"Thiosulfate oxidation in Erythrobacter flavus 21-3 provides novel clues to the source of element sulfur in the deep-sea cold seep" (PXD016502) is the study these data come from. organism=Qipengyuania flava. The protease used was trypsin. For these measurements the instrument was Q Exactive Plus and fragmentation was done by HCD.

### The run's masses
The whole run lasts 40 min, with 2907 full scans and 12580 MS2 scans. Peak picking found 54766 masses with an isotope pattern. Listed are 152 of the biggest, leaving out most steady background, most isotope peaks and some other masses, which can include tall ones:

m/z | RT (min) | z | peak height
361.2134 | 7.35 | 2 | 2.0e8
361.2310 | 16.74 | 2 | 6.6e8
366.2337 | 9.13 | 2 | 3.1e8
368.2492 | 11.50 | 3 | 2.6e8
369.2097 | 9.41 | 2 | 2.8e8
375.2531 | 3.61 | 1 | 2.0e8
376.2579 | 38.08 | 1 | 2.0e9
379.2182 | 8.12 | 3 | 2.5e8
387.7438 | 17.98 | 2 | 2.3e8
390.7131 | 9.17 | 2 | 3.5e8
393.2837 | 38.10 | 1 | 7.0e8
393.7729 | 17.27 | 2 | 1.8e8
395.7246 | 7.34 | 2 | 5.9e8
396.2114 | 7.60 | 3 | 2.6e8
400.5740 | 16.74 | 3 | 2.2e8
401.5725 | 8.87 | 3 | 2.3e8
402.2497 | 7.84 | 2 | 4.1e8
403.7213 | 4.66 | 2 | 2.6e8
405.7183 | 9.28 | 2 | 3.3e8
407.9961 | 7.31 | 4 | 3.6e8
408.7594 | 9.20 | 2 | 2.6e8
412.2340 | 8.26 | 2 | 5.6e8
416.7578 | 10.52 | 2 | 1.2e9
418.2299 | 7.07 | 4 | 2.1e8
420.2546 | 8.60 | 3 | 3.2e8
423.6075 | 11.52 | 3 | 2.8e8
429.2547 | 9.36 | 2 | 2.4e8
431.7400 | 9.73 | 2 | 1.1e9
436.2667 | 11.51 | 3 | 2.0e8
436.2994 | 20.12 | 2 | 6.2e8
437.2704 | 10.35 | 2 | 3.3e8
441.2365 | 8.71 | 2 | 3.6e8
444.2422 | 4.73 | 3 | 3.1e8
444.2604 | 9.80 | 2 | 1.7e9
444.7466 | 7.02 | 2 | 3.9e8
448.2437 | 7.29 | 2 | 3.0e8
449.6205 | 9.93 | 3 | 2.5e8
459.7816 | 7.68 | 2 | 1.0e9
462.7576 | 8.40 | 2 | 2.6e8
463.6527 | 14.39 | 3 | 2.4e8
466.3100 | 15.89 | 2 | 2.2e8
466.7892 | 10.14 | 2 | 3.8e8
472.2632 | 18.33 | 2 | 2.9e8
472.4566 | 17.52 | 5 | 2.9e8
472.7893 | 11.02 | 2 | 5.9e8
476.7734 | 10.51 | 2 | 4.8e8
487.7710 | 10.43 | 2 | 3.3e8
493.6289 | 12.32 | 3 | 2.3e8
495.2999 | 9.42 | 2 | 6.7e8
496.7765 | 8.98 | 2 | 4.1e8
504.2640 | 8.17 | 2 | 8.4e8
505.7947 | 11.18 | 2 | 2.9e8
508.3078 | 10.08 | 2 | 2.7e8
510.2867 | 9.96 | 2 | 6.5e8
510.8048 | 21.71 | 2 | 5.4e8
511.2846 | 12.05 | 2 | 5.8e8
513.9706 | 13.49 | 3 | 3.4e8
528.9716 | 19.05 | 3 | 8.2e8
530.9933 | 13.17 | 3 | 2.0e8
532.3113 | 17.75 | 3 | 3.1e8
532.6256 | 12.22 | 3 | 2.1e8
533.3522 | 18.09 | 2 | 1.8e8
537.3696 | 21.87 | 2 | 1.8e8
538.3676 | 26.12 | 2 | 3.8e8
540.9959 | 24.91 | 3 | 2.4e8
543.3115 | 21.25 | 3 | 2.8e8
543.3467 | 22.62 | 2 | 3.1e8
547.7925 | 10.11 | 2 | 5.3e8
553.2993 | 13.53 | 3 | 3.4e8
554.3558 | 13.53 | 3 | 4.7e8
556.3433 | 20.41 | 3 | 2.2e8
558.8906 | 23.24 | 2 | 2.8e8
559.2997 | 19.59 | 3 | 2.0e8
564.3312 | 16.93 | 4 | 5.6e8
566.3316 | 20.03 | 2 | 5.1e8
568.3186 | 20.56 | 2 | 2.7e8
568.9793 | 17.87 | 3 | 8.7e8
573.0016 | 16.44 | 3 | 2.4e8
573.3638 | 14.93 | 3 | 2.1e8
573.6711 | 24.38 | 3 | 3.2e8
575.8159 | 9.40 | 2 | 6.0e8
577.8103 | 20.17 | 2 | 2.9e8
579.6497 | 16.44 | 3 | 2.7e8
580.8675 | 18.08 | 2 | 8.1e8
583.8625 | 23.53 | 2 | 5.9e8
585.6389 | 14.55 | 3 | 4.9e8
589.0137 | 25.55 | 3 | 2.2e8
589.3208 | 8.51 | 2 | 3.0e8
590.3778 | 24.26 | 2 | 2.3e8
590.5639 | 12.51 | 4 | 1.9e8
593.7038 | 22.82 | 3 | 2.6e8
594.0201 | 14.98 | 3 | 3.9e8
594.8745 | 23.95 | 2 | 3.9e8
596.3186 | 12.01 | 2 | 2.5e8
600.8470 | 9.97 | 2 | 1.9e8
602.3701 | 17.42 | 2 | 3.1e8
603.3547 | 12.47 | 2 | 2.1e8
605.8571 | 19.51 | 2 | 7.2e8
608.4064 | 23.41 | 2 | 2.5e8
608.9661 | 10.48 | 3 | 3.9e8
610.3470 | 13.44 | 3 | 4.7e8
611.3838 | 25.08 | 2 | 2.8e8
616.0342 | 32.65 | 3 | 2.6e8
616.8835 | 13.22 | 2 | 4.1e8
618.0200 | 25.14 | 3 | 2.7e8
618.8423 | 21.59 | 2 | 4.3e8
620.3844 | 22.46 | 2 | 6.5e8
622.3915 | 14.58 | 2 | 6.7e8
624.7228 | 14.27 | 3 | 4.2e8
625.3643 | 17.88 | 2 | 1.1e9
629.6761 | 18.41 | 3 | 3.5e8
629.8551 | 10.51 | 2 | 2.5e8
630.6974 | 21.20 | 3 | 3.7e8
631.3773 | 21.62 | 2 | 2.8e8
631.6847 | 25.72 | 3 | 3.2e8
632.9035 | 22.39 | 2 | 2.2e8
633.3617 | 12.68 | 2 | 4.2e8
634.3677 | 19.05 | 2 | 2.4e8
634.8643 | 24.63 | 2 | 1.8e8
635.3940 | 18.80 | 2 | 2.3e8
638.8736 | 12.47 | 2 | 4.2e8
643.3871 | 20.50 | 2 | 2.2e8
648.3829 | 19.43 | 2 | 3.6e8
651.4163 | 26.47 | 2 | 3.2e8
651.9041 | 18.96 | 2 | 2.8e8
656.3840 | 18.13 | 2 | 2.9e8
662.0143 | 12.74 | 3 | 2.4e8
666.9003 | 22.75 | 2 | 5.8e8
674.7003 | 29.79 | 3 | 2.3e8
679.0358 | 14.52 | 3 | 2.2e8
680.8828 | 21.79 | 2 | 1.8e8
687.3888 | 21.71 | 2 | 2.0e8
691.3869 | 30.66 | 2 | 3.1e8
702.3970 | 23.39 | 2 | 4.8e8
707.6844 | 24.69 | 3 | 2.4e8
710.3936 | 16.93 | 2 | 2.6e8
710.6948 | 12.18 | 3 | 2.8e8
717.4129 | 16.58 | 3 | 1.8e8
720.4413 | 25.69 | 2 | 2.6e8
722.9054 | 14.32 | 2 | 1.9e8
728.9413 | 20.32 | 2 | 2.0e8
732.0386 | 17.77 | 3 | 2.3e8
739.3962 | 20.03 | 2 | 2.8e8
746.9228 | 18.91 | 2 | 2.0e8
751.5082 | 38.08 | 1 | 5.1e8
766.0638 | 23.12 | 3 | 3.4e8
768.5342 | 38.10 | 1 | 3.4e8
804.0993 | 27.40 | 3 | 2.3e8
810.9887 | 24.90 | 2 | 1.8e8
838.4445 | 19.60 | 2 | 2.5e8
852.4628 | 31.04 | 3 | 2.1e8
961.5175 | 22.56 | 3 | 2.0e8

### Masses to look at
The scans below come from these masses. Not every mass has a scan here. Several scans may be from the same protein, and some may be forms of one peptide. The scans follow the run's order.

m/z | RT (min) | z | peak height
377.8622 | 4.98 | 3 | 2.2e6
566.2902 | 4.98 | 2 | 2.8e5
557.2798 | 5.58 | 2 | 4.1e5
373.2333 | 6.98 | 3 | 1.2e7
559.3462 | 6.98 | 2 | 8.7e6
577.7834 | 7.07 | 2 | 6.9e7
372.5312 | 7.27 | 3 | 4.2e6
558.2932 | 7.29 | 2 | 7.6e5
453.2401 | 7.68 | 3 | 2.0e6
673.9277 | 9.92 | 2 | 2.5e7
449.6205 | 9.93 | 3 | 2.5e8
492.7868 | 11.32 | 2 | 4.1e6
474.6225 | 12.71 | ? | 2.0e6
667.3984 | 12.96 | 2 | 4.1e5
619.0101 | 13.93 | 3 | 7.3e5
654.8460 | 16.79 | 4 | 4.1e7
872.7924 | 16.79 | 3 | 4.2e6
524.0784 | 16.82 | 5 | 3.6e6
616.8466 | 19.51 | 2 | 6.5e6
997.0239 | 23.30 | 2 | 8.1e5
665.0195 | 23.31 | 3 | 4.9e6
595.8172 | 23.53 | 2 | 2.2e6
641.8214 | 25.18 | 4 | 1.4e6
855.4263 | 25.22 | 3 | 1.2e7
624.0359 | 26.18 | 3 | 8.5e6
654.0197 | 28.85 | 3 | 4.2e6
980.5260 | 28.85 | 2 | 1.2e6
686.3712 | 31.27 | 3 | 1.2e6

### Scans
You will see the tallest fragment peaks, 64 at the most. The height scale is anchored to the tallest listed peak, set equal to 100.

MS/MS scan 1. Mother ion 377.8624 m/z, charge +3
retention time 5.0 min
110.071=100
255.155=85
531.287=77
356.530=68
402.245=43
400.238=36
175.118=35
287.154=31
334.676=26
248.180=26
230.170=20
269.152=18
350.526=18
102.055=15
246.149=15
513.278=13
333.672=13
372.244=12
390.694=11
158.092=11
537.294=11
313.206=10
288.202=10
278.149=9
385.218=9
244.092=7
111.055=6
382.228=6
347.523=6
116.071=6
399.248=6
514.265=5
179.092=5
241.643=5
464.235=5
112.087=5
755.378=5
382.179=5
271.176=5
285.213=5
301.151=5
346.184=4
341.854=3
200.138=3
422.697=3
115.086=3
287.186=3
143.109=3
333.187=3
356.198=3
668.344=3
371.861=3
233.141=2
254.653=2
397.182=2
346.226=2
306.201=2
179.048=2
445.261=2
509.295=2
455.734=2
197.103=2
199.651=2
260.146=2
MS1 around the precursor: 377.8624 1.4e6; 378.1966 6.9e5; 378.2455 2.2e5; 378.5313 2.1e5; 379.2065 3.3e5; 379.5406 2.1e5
Ion assignments:
immonium E	102.06
immonium H	110.07
immonium R-NH3	112.09
y1-NH3	158.09
y1	175.12
tag ion	230.17
int(EN)	244.09
y2-NH3	271.18
y2	288.20
b3^2	301.15
y5^2	334.68
p-CH4SO^3	356.53
p-H2O^3	371.86
y3-NH3	385.22
b2-CH4SO	400.24
y3	402.25
b5^2	422.70
b2	464.24
y4-H2O	513.28
y4-NH3	514.27
y4	531.29
b3-CH4SO	537.29
y5	668.34
y6	755.38
Putative peptide: (tmt)-M(ox)SHENIR
P(correct): 99%
Source protein: DUF2171 domain-containing protein (D0Y83_05605, A0A5P6NHI8, Qipengyuania flava)

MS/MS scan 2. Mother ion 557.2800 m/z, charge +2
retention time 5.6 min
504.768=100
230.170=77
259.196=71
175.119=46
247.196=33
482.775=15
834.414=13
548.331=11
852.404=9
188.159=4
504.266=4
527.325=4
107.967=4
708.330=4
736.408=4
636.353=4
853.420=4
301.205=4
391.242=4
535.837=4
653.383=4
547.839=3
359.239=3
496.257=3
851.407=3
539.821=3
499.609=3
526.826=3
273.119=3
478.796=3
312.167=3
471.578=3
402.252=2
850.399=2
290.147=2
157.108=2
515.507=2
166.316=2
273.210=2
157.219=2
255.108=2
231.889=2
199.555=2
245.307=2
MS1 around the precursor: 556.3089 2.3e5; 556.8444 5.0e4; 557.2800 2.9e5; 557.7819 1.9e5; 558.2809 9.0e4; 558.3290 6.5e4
Ion assignments: no assignments
Putative peptide: no confident match

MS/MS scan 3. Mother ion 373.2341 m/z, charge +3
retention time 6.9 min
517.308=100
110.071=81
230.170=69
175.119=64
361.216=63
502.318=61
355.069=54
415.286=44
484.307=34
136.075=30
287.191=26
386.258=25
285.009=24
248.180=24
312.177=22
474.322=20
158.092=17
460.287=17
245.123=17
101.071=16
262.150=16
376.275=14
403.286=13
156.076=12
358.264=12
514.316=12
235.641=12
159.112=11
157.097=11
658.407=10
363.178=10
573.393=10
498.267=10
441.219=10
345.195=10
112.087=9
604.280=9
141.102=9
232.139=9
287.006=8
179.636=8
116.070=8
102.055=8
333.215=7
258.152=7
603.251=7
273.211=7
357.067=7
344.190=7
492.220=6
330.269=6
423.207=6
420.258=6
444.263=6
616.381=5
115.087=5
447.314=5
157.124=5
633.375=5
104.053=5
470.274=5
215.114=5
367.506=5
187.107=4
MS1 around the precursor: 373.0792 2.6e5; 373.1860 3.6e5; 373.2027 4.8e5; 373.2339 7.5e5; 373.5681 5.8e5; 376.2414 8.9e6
Ion assignments:
immonium R-NH3	112.09
int(VG)	157.10
y1-NH3	158.09
int(SV-CO)	159.11
y1	175.12
int(SV)	187.11
tag ion	230.17
y2-NH3	245.12
y2	262.15
a1	330.27
y3-NH3	344.19
y3	361.22
b2	415.29
b7-NH3^2	420.26
y4	460.29
a3	474.32
b3-H2O	484.31
b3	502.32
y5	517.31
y6	616.38
b5	658.41
Putative peptide: K(tmt)GSVGVVSR
P(correct): 95%
Source protein: Succinate--CoA ligase [ADP-forming] subunit alpha (sucD, A0A3T1CJT3, Qipengyuania flava)

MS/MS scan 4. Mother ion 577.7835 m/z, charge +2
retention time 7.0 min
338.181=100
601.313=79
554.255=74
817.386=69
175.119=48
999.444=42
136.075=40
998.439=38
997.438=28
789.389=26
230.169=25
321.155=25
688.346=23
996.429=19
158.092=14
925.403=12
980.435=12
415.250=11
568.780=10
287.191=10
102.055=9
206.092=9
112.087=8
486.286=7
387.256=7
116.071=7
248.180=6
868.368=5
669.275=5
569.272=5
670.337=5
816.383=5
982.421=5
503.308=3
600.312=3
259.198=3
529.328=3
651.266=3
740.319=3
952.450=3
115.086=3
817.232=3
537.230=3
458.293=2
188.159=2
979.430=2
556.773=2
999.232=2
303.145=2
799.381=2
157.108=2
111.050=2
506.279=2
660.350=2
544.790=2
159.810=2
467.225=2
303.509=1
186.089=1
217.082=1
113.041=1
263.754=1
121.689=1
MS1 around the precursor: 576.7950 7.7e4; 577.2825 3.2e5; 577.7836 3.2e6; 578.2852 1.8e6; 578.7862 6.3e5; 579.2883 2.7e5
Ion assignments:
immonium E	102.06
immonium R-NH3	112.09
immonium Y	136.08
y1-H2O	157.11
y1-NH3	158.09
y1	175.12
int(SE)	217.08
tag ion	230.17
a1	259.20
b1	287.19
y2-NH3	321.16
y2	338.18
a2	387.26
b2	415.25
a3	458.29
y3	467.23
b3	486.29
y4-NH3	537.23
y4	554.26
p-H2O^2	568.78
p-NH3^2	569.27
b4	601.31
y5-H2O	651.27
a5	660.35
b5-H2O	670.34
b5	688.35
y6	740.32
a6	789.39
b6-H2O	799.38
b6	817.39
Putative peptide: (tmt)-GQADSEYR
P(correct): 99%
Source protein: DUF1013 domain-containing protein (D0Y83_02775, A0A222ERF3, Qipengyuania flava)

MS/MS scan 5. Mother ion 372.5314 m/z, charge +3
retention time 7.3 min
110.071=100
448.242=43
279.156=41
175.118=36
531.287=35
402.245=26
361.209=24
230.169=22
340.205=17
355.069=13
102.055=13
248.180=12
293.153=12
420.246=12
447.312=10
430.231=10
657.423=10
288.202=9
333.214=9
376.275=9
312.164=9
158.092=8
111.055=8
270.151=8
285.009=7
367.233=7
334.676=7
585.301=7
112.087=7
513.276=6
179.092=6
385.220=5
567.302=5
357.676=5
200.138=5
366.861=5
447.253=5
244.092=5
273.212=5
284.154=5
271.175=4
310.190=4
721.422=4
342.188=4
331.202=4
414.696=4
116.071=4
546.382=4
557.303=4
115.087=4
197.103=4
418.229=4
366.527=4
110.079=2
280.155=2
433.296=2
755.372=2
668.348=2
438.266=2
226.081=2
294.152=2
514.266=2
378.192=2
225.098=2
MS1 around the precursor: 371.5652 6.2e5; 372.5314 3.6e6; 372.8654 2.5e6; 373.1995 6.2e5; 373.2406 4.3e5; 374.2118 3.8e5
Relative to scan 1, this peptide measures about 15.99 Da lighter. The peaks in common include scan 1's y1, y2, y3, y4, y5, y5^2 and y6. Shifted by that mass, divided by the ion's charge: scan 1's b2 to 448.24, b3^2 to 293.15, b5^2 to 414.70.
Ion assignments:
immonium E	102.06
immonium H	110.07
immonium R-NH3	112.09
y1-NH3	158.09
y1	175.12
int(SH-CO)	197.10
int(SH)	225.10
int(EN-H2O)	226.08
tag ion	230.17
int(EN)	244.09
y2-NH3	271.18
y2	288.20
b3^2	293.15
a1	333.21
y5^2	334.68
b4^2	357.68
b1	361.21
p-H2O^3	366.53
p-H2O^3 13C	366.86
y6^2	378.19
y3-NH3	385.22
y3	402.25
b5^2	414.70
a2	420.25
b2-H2O	430.23
b2	448.24
y4-H2O	513.28
y4-NH3	514.27
y4	531.29
a3	557.30
b3	585.30
y5	668.35
y6	755.37
Putative peptide: (tmt)-MSHENIR
P(correct): 99%
Source protein: DUF2171 domain-containing protein (D0Y83_05605, A0A5P6NHI8, Qipengyuania flava)

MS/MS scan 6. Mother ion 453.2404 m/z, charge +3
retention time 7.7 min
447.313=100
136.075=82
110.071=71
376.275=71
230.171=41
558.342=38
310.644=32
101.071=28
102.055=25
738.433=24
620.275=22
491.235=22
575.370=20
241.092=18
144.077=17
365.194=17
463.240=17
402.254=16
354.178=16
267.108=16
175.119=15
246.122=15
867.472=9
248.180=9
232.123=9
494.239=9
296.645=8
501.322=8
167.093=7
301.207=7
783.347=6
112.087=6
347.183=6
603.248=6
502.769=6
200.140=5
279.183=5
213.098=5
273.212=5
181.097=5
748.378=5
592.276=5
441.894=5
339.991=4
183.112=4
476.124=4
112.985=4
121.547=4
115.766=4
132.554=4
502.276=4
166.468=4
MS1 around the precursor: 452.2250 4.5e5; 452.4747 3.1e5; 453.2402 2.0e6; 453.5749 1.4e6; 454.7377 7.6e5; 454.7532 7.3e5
Ion assignments: no assignments
Putative peptide: no reliable match

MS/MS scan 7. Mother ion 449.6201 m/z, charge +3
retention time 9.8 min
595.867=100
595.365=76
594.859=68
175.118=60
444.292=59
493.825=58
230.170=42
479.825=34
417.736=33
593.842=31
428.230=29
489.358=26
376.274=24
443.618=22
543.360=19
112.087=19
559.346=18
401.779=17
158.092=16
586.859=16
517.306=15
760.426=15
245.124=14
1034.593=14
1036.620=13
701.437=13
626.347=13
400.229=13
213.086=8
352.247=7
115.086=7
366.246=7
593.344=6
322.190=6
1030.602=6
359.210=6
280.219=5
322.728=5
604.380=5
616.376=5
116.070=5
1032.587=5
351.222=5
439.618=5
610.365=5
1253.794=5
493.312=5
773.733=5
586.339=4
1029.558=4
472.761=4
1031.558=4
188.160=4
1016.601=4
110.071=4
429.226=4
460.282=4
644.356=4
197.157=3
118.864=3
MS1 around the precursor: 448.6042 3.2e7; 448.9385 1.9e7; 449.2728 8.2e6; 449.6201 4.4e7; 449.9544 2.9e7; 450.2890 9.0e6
Relative to scan 3, this peptide measures about 229.16 Da heavier. Shared peaks include that scan's y1, y4, y5 and y6.
Ion assignments:
immonium R-NH3	112.09
y1-NH3	158.09
y1	175.12
tag ion	230.17
y2-NH3	245.12
b2^2	322.73
b3^2	366.25
p-H2O^3	443.62
b5^2	444.29
y4	460.28
b6^2	493.83
y5	517.31
b7^2	543.36
y6	616.38
y8	760.43
Putative peptide: (tmt)-K(tmt)GSVGVVSR
P(correct): 99%
Source protein: Succinate--CoA ligase [ADP-forming] subunit alpha (sucD, A0A3T1CJT3, Qipengyuania flava)

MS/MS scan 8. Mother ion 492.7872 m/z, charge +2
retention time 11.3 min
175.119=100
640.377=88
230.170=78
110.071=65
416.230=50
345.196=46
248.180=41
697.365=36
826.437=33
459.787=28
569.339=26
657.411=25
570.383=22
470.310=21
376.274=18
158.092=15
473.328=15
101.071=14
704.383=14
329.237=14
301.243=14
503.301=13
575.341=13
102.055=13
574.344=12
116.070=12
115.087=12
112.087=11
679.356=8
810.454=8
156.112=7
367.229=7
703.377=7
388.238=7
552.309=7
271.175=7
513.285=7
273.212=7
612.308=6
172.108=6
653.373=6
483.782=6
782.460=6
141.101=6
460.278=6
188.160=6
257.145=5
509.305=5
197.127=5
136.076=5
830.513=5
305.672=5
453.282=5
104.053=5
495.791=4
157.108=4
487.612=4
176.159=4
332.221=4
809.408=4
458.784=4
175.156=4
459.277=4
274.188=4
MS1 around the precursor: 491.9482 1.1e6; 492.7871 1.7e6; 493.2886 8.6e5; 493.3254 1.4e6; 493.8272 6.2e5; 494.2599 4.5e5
Ion assignments:
immonium R-NH3	112.09
y1-H2O	157.11
y1-NH3	158.09
y1	175.12
tag ion	230.17
y2-NH3	271.18
b1	345.20
a2	388.24
b2	416.23
p-H2O^2	483.78
b3	513.29
y5-NH3	552.31
y5	569.34
y6	640.38
b5-H2O	679.36
b5	697.37
a6	782.46
b6	810.45
Putative peptide: (tmt)-DAPPSLR
P(correct): 98%
Source protein: phosphoserine transaminase (serC, A0A3T1CH09, Qipengyuania flava)

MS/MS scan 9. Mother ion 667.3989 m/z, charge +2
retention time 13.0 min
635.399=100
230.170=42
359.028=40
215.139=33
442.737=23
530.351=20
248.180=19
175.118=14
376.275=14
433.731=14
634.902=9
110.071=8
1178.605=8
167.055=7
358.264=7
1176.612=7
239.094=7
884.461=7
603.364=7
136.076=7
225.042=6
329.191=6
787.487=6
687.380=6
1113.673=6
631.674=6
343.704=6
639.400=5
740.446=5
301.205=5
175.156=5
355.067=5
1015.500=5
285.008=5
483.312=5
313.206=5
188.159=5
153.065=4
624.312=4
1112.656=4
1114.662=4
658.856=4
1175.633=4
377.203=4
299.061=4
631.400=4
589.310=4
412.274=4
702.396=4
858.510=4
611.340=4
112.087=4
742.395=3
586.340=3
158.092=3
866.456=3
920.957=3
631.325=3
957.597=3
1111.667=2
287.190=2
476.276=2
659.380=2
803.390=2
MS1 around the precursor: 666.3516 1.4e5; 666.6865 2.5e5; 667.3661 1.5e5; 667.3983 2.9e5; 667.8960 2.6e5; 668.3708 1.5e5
Ion assignments:
tag ion	230.17
y1-H2O	358.26
y1	376.28
b1	377.20
b2-CH4SO	412.27
b2	476.28
b3-CH4SO	483.31
y3	530.35
y4	631.40
p-CH4SO^2	635.40
b5-CH4SO	639.40
b6-CH4SO	740.45
y6	787.49
y7	858.51
y8	957.60
Putative peptide: (tmt)-M(ox)VAGVTPGK(tmt)
P(correct): 75%
Source protein: Succinate--CoA ligase [ADP-forming] subunit alpha (sucD, A0A3T1CJT3, Qipengyuania flava), if the peptide is right

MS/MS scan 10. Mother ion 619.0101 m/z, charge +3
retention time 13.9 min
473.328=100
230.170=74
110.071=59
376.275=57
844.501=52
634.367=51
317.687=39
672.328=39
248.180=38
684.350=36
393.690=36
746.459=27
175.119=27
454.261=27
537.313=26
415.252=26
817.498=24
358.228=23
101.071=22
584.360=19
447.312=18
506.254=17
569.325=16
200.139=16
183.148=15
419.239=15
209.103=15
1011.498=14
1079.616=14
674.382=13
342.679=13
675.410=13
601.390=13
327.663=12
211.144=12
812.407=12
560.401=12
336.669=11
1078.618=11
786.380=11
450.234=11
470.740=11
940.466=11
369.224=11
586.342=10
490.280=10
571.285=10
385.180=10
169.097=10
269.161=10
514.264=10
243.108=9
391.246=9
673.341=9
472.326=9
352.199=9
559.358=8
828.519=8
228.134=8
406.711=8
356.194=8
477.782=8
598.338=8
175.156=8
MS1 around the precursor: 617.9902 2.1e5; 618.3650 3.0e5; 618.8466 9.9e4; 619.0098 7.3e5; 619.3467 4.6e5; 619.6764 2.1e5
Ion assignments:
immonium Q	101.07
immonium H	110.07
tag ion	230.17
b3-H2O^2	327.66
b3^2	336.67
int(NIQ)	356.19
y1	376.28
b4-NH3^2	385.18
b4^2	393.69
b5^2	450.23
b2	454.26
y2	473.33
b6^2	514.26
b7^2	571.29
y3-NH3	584.36
y3	601.39
b3	672.33
b4	786.38
y5	828.52
Putative peptide: (tmt)-SHW(diox)NIQNIQPK(tmt)
P(correct): 90%
Source protein: DUF1013 domain-containing protein (D0Y83_02775, A0A222ERF3, Qipengyuania flava)
Apparently also in the isolation window: (tmt)-QGPGDQQAPIPPAPPR/3 at m/z 619.01, with y1 175.12, y3 369.22, b2 415.25, y5 537.31, b4 569.33, y6 634.37, b5 684.35, b6 812.41, y8 844.50, b7 940.47

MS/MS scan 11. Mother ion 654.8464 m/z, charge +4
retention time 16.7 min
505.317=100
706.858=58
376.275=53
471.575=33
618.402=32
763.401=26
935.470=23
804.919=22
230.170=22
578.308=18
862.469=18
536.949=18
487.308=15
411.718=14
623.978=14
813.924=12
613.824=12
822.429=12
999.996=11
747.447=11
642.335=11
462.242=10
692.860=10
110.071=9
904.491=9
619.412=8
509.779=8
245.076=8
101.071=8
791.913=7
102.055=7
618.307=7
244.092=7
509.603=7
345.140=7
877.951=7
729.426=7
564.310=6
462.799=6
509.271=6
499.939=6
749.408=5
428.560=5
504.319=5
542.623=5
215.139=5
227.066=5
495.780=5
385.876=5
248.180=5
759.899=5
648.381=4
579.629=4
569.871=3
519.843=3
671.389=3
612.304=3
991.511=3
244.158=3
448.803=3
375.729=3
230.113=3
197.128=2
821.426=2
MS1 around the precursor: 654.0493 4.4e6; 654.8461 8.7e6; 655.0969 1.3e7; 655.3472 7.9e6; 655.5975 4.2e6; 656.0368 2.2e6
Ion assignments:
immonium Q	101.07
immonium E	102.06
immonium H	110.07
int(PV)	197.13
int(LT)	215.14
int(DE-H2O)	227.07
int(TQ)	230.11
tag ion	230.17
int(QD)	244.09
y2-H2O^2	244.16
int(DE)	245.08
int(TQD)	345.14
y1	376.28
b8^3	385.88
b5^2	411.72
b10^3	428.56
int(PVHAG)	462.24
b11^3	471.58
y2-H2O	487.31
y2	505.32
b12^3	509.27
b12^3 13C	509.60
b7^2	509.78
b8^2	578.31
b9^2	613.82
y3	618.40
b15^3	623.98
b10^2	642.34
b11^2	706.86
y4-H2O	729.43
y4	747.45
b12^2	763.40
b13-H2O^2	804.92
b13^2	813.92
b5	822.43
y5	862.47
b14^2	877.95
b15^2	935.47
b16^2	1000.00
Putative peptide: (tmt)-YTGRDPVHAGELTQDEIEK(tmt)
P(correct): 99%
Source protein: DUF1013 domain-containing protein (D0Y83_02775, A0A222ERF3, Qipengyuania flava)

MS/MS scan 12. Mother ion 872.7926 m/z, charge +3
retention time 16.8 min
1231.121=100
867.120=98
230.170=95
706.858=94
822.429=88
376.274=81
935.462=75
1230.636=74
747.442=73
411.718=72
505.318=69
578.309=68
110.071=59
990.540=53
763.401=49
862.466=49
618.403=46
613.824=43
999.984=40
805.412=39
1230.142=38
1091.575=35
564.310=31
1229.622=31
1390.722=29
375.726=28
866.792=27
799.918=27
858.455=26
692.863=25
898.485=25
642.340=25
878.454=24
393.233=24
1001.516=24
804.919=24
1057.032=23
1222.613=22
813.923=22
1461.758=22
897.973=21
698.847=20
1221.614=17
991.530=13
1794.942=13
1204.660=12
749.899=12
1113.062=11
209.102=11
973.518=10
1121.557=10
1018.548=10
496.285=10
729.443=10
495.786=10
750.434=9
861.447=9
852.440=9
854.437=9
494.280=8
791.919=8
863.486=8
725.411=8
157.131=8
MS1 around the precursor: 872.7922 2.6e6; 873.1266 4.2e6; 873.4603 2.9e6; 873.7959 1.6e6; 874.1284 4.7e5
The same neutral mass as scan 11, at another charge and at about the same time. Recurring here: scan 11's b13^2, b15^2, b16^2, y1, y2, y3, y4 and y5.
Ion assignments:
immonium H	110.07
int(HA)	209.10
tag ion	230.17
y1	376.27
b1	393.23
b5^2	411.72
b2	494.28
y2	505.32
b8^2	578.31
b9^2	613.82
y3	618.40
b10^2	642.34
b11^2	706.86
y4	747.44
b12^2	763.40
y12^2	799.92
b13-H2O^2	804.92
b13^2	813.92
b5	822.43
y5	862.47
p-H2O^3	866.79
p-NH3^3	867.12
y14^2	897.97
b15^2	935.46
b16^2	999.98
b7-NH3	1001.52
b7	1018.55
y7	1091.58
y8	1204.66
y10	1390.72
y11	1461.76
y14	1794.94
Putative peptide: (tmt)-YTGRDPVHAGELTQDEIEK(tmt)
P(correct): 99%
Source protein: DUF1013 domain-containing protein (D0Y83_02775, A0A222ERF3, Qipengyuania flava)

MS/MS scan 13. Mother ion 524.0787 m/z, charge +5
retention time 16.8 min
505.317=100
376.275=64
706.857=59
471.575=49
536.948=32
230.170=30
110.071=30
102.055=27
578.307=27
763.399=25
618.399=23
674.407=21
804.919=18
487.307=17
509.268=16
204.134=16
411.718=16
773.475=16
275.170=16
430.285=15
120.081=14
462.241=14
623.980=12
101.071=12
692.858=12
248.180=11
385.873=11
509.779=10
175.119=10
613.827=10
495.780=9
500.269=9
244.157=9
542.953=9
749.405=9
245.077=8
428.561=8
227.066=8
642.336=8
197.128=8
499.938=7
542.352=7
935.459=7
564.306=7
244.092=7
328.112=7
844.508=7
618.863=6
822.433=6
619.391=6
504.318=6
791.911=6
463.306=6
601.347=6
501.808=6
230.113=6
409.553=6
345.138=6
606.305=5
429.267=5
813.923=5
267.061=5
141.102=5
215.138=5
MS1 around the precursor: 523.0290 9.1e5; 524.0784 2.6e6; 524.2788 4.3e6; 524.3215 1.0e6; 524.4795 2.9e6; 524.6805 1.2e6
The same neutral mass as scan 11, in a different charge state and at about the same time. The peaks in common include that scan's b12^2, b12^3, b13^2, b15^2, b15^3, y1, y2 and y3.
Ion assignments:
immonium Q	101.07
immonium E	102.06
immonium H	110.07
int(PV)	197.13
int(LT)	215.14
int(DE-H2O)	227.07
int(TQ)	230.11
tag ion	230.17
int(QD)	244.09
y2-H2O^2	244.16
int(DE)	245.08
int(TQD)	345.14
y1	376.28
b8^3	385.87
b9^3	409.55
b5^2	411.72
b10^3	428.56
int(PVHAG)	462.24
b11^3	471.58
y2-H2O	487.31
y2	505.32
b12^3	509.27
b7^2	509.78
b13^3	542.95
b8^2	578.31
b9^2	613.83
y3	618.40
b15^3	623.98
b10^2	642.34
b11^2	706.86
b12^2	763.40
b13-H2O^2	804.92
b13^2	813.92
b5	822.43
b15^2	935.46
Putative peptide: (tmt)-YTGRDPVHAGELTQDEIEK(tmt)
P(correct): 99%
Source protein: DUF1013 domain-containing protein (D0Y83_02775, A0A222ERF3, Qipengyuania flava)

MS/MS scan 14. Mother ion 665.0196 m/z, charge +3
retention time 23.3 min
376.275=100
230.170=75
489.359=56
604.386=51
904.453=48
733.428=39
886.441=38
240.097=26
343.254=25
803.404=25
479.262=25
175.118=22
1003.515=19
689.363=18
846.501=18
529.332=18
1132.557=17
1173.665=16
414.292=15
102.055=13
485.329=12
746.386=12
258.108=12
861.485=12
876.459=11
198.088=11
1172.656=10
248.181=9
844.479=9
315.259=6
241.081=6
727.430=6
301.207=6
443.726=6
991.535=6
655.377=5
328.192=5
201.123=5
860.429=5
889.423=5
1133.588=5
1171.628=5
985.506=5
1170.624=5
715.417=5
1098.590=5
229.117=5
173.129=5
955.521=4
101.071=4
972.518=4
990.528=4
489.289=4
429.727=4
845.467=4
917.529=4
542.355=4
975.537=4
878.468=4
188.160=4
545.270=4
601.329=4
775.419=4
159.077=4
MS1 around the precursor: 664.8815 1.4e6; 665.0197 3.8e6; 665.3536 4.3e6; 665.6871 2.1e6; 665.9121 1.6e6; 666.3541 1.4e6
Ion assignments:
immonium Q	101.07
immonium E	102.06
int(GT)	159.08
int(TV-CO)	173.13
int(TV)	201.12
int(VE)	229.12
tag ion	230.17
int(EQ-H2O)	240.10
int(EQ)	258.11
a1	315.26
b1	343.25
y1	376.28
y2	489.36
b2	529.33
y3	604.39
b3	689.36
y4-H2O	715.42
y4	733.43
b4	746.39
b5	803.40
y5	861.49
a6	876.46
b6-H2O	886.44
b6	904.45
y6-H2O	972.52
b7-H2O	985.51
y6	990.53
b7	1003.52
b8	1132.56
Putative peptide: (tmt)-IWC(cam)GGTVEQEDLK(tmt)
P(correct): 99%
Source protein: phosphoserine transaminase (serC, A0A3T1CH09, Qipengyuania flava)

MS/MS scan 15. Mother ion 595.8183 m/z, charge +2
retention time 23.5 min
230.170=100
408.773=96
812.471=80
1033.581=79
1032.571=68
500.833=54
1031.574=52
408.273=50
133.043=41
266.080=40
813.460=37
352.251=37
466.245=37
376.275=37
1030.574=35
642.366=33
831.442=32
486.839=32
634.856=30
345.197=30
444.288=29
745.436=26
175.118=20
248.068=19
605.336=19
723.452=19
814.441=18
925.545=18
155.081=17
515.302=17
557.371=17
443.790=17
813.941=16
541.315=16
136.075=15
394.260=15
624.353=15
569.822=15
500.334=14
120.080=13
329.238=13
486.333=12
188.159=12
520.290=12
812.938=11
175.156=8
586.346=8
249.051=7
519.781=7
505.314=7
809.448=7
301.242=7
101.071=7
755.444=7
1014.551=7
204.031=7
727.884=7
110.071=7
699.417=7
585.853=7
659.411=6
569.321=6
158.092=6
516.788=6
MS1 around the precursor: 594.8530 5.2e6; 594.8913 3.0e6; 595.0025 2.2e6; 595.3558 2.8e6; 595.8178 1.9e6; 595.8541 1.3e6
Ion assignments:
immonium C(cam)	133.04
tag ion	230.17
y2-H2O	248.07
y2	266.08
b1	345.20
b3	541.32
b4-H2O	624.35
b4	642.37
b5	755.44
b6	812.47
Putative peptide: (tmt)-DPVTLGLC(cam)S
P(correct): 99%
Source protein: DUF1013 domain-containing protein (D0Y83_02775, A0A222ERF3, Qipengyuania flava)

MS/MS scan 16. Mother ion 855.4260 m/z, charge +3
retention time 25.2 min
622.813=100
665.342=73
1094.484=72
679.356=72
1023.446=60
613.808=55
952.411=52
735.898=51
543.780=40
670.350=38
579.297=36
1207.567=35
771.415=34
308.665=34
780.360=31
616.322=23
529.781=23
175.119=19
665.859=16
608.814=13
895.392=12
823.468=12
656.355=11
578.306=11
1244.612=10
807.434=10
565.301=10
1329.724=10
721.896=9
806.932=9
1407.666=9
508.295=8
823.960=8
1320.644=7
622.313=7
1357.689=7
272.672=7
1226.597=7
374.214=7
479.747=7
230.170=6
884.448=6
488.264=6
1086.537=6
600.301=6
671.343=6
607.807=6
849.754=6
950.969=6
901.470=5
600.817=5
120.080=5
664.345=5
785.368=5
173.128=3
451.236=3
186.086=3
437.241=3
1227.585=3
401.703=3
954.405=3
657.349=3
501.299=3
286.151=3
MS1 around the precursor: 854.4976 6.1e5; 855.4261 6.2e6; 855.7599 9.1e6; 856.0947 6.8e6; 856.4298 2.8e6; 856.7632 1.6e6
Ion assignments:
immonium F	120.08
y1	175.12
int(GQ)	186.09
tag ion	230.17
y2-NH3	286.15
b3^2	308.67
y3	374.21
b4^2	401.70
b5^2	451.24
b6^2	479.75
b2	501.30
b7^2	543.78
y5	578.31
b8^2	579.30
b9-H2O^2	613.81
b3	616.32
b9^2	622.81
y6	665.34
b10-H2O^2	670.35
b10^2	679.36
b11^2	735.90
b12^2	771.42
y7	780.36
b4-NH3	785.37
b13^2	806.93
b13^2 13C	807.43
p-NH3^3	849.75
b5-NH3	884.45
y8	895.39
b5	901.47
y9	952.41
y10	1023.45
b7	1086.54
y11	1094.48
y12	1207.57
b9-H2O	1226.60
b9-NH3	1227.59
b9	1244.61
y13	1320.64
b10	1357.69
y14	1407.67
Putative peptide: (tmt)-RDDWVGQASLLAAGDDSGFAQR
P(correct): 99%
Source protein: Uncharacterized protein (EKJ_23380, A0A222ETZ6, Qipengyuania flava)

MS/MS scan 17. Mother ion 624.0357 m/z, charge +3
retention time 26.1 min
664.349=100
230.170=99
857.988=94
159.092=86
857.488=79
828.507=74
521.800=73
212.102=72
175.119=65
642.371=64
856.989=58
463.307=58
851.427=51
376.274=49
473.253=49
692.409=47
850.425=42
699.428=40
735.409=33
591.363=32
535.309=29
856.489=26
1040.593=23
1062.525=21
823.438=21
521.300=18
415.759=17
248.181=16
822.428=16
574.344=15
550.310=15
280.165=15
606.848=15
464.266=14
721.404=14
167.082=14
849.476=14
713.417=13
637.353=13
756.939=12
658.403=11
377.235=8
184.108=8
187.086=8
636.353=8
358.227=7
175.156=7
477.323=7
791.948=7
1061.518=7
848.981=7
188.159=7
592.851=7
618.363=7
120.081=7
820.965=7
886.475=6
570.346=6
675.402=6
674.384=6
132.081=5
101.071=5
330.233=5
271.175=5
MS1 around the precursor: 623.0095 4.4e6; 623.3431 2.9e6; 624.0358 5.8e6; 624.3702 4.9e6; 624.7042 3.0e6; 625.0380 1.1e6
Ion assignments:
immonium Q	101.07
immonium W	159.09
y1	175.12
tag ion	230.17
y2-NH3	271.18
a1	330.23
b1	358.23
b3^2	415.76
b2	473.25
b5^2	521.80
b6^2	550.31
y4-NH3	570.35
b7^2	606.85
p-NH3^3	618.36
b8^2	642.37
y5	658.40
y10^2	699.43
b9^2	735.41
y11^2	756.94
b10^2	791.95
y7	828.51
y9	1040.59
Putative peptide: (tmt)-QDK(tmt)PDGIAWILR
P(correct): 99%
Source protein: DUF1013 domain-containing protein (D0Y83_02775, A0A222ERF3, Qipengyuania flava)
Apparently also in the isolation window: (tmt)-FSAEWPNITQSK(tmt)/3 at m/z 622.68, with y1 376.27, y2 463.31, b3 535.31, y3 591.36, b4 664.35, y4 692.41, b5 850.43, b7 1061.52

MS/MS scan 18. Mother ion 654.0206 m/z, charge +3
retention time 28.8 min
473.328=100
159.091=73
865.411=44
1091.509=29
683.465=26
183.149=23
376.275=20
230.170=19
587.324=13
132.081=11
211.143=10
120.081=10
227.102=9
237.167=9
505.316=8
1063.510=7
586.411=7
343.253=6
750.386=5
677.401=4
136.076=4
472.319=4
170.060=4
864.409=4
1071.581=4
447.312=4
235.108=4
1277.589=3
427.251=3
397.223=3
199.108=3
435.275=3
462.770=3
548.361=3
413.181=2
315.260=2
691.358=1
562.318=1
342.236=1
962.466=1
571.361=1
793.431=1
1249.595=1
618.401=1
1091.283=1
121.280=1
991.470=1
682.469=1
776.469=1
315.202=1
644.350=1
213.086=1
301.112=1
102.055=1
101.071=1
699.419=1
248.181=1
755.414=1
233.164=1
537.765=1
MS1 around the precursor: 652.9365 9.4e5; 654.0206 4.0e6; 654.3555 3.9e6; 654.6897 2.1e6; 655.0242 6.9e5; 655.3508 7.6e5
Ion assignments:
immonium E	102.06
immonium Y	136.08
immonium W	159.09
int(PL-CO)	183.15
int(PE-CO)	199.11
int(PL)	211.14
int(DP)	213.09
int(PE)	227.10
tag ion	230.17
y2^2	237.17
a1	315.26
y4^2	342.24
b1	343.25
y1	376.28
int(WPL)	397.22
int(PEW)	413.18
y5^2	435.28
y2	473.33
y3	586.41
b3	587.32
y4	683.47
b4	750.39
b5	865.41
b6	962.47
a7	1063.51
b7	1091.51
a8	1249.60
b8	1277.59
Putative peptide: (tmt)-IEDYDPEWPLPK(tmt)
P(correct): 99%
Source protein: phosphoserine transaminase (serC, A0A3T1CH09, Qipengyuania flava)

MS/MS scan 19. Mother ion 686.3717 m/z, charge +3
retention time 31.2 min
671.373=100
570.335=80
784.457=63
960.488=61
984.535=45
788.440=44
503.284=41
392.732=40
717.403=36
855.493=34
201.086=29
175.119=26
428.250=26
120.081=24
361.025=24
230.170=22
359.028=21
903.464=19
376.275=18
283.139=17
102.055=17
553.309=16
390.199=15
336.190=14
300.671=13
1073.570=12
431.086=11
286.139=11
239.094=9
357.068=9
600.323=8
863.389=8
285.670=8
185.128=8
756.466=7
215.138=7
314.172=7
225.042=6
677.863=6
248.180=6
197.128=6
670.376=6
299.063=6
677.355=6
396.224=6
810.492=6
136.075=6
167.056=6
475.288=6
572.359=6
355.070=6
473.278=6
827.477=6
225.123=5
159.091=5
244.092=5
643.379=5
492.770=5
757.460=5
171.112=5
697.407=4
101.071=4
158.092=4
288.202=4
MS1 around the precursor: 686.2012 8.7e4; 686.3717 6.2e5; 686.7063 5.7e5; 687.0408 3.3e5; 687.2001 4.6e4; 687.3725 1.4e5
Ion assignments:
immonium Q	101.07
immonium E	102.06
immonium F	120.08
y1-NH3	158.09
int(LG)	171.11
y1	175.12
int(AL)	185.13
int(AE)	201.09
tag ion	230.17
int(GDA)	244.09
int(PGQ)	283.14
y5^2	285.67
int(LGD)	286.14
y2	288.20
int(LAE)	314.17
b1	390.20
int(PGQL)	396.22
y4	473.28
a2	475.29
b2	503.28
y5-NH3	553.31
y5	570.34
a4	643.38
b4	671.37
y6	717.40
a5	756.47
b5	784.46
y7	788.44
b6	855.49
y8	903.46
y9	960.49
b7	984.54
y10	1073.57
Putative peptide: (tmt)-C(cam)LPALAELGDAFPGQLR
P(correct): 99%
Source protein: Ribosomal RNA small subunit methyltransferase A (rsmA, A0A3T1CKG8, Qipengyuania flava)

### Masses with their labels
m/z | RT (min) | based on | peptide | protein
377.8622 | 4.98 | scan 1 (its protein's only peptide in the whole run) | (tmt)-M(ox)SHENIR | DUF2171 domain-containing protein (A0A5P6NHI8) (rests on one peptide)
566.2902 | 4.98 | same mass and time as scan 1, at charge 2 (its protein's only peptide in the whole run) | (tmt)-M(ox)SHENIR | DUF2171 domain-containing protein (A0A5P6NHI8) (rests on one peptide)
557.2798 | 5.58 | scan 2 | no label | -
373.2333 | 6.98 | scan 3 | K(tmt)GSVGVVSR | sucD
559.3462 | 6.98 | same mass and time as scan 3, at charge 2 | K(tmt)GSVGVVSR | sucD
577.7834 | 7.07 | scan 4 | (tmt)-GQADSEYR | DUF1013 domain-containing protein (A0A222ERF3)
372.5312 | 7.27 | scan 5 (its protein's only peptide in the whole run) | (tmt)-MSHENIR | DUF2171 domain-containing protein (A0A5P6NHI8) (rests on one peptide)
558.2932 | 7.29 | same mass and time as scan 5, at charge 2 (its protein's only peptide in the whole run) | (tmt)-MSHENIR | DUF2171 domain-containing protein (A0A5P6NHI8) (rests on one peptide)
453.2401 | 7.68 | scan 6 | no label | -
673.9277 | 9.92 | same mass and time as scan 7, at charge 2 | (tmt)-K(tmt)GSVGVVSR | sucD
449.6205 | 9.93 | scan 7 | (tmt)-K(tmt)GSVGVVSR | sucD
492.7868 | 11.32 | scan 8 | (tmt)-DAPPSLR | serC
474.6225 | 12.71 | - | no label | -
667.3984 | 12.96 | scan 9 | (tmt)-M(ox)VAGVTPGK(tmt) (uncertain) | sucD, if the peptide is right
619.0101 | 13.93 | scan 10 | (tmt)-SHW(diox)NIQNIQPK(tmt) | DUF1013 domain-containing protein (A0A222ERF3)
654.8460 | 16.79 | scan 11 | (tmt)-YTGRDPVHAGELTQDEIEK(tmt) | DUF1013 domain-containing protein (A0A222ERF3)
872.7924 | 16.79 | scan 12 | (tmt)-YTGRDPVHAGELTQDEIEK(tmt) | DUF1013 domain-containing protein (A0A222ERF3)
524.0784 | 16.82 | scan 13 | (tmt)-YTGRDPVHAGELTQDEIEK(tmt) | DUF1013 domain-containing protein (A0A222ERF3)
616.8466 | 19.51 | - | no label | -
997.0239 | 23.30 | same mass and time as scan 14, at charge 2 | (tmt)-IWC(cam)GGTVEQEDLK(tmt) | serC
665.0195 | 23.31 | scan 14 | (tmt)-IWC(cam)GGTVEQEDLK(tmt) | serC
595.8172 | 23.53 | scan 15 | (tmt)-DPVTLGLC(cam)S | DUF1013 domain-containing protein (A0A222ERF3)
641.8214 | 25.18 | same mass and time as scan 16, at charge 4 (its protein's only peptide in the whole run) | (tmt)-RDDWVGQASLLAAGDDSGFAQR | Uncharacterized protein (A0A222ETZ6) (rests on one peptide)
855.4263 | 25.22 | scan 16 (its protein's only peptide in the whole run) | (tmt)-RDDWVGQASLLAAGDDSGFAQR | Uncharacterized protein (A0A222ETZ6) (rests on one peptide)
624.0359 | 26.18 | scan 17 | (tmt)-QDK(tmt)PDGIAWILR | DUF1013 domain-containing protein (A0A222ERF3)
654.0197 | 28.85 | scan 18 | (tmt)-IEDYDPEWPLPK(tmt) | serC
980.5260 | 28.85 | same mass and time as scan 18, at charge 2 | (tmt)-IEDYDPEWPLPK(tmt) | serC
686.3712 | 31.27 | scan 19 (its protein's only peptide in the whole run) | (tmt)-C(cam)LPALAELGDAFPGQLR | rsmA (rests on one peptide)

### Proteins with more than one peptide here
- Scans 4, 10, 11, 12, 13, 15 and 17: 5 peptides of DUF1013 domain-containing protein (D0Y83_02775, A0A222ERF3, Qipengyuania flava). These scans cover residues 51-77, 102-113 and 141-160 of its 242 residues.
- Scans 8, 14 and 18: 3 peptides of phosphoserine transaminase (serC, A0A3T1CH09, Qipengyuania flava). These scans cover residues 214-225 and 350-369 of its 386 residues.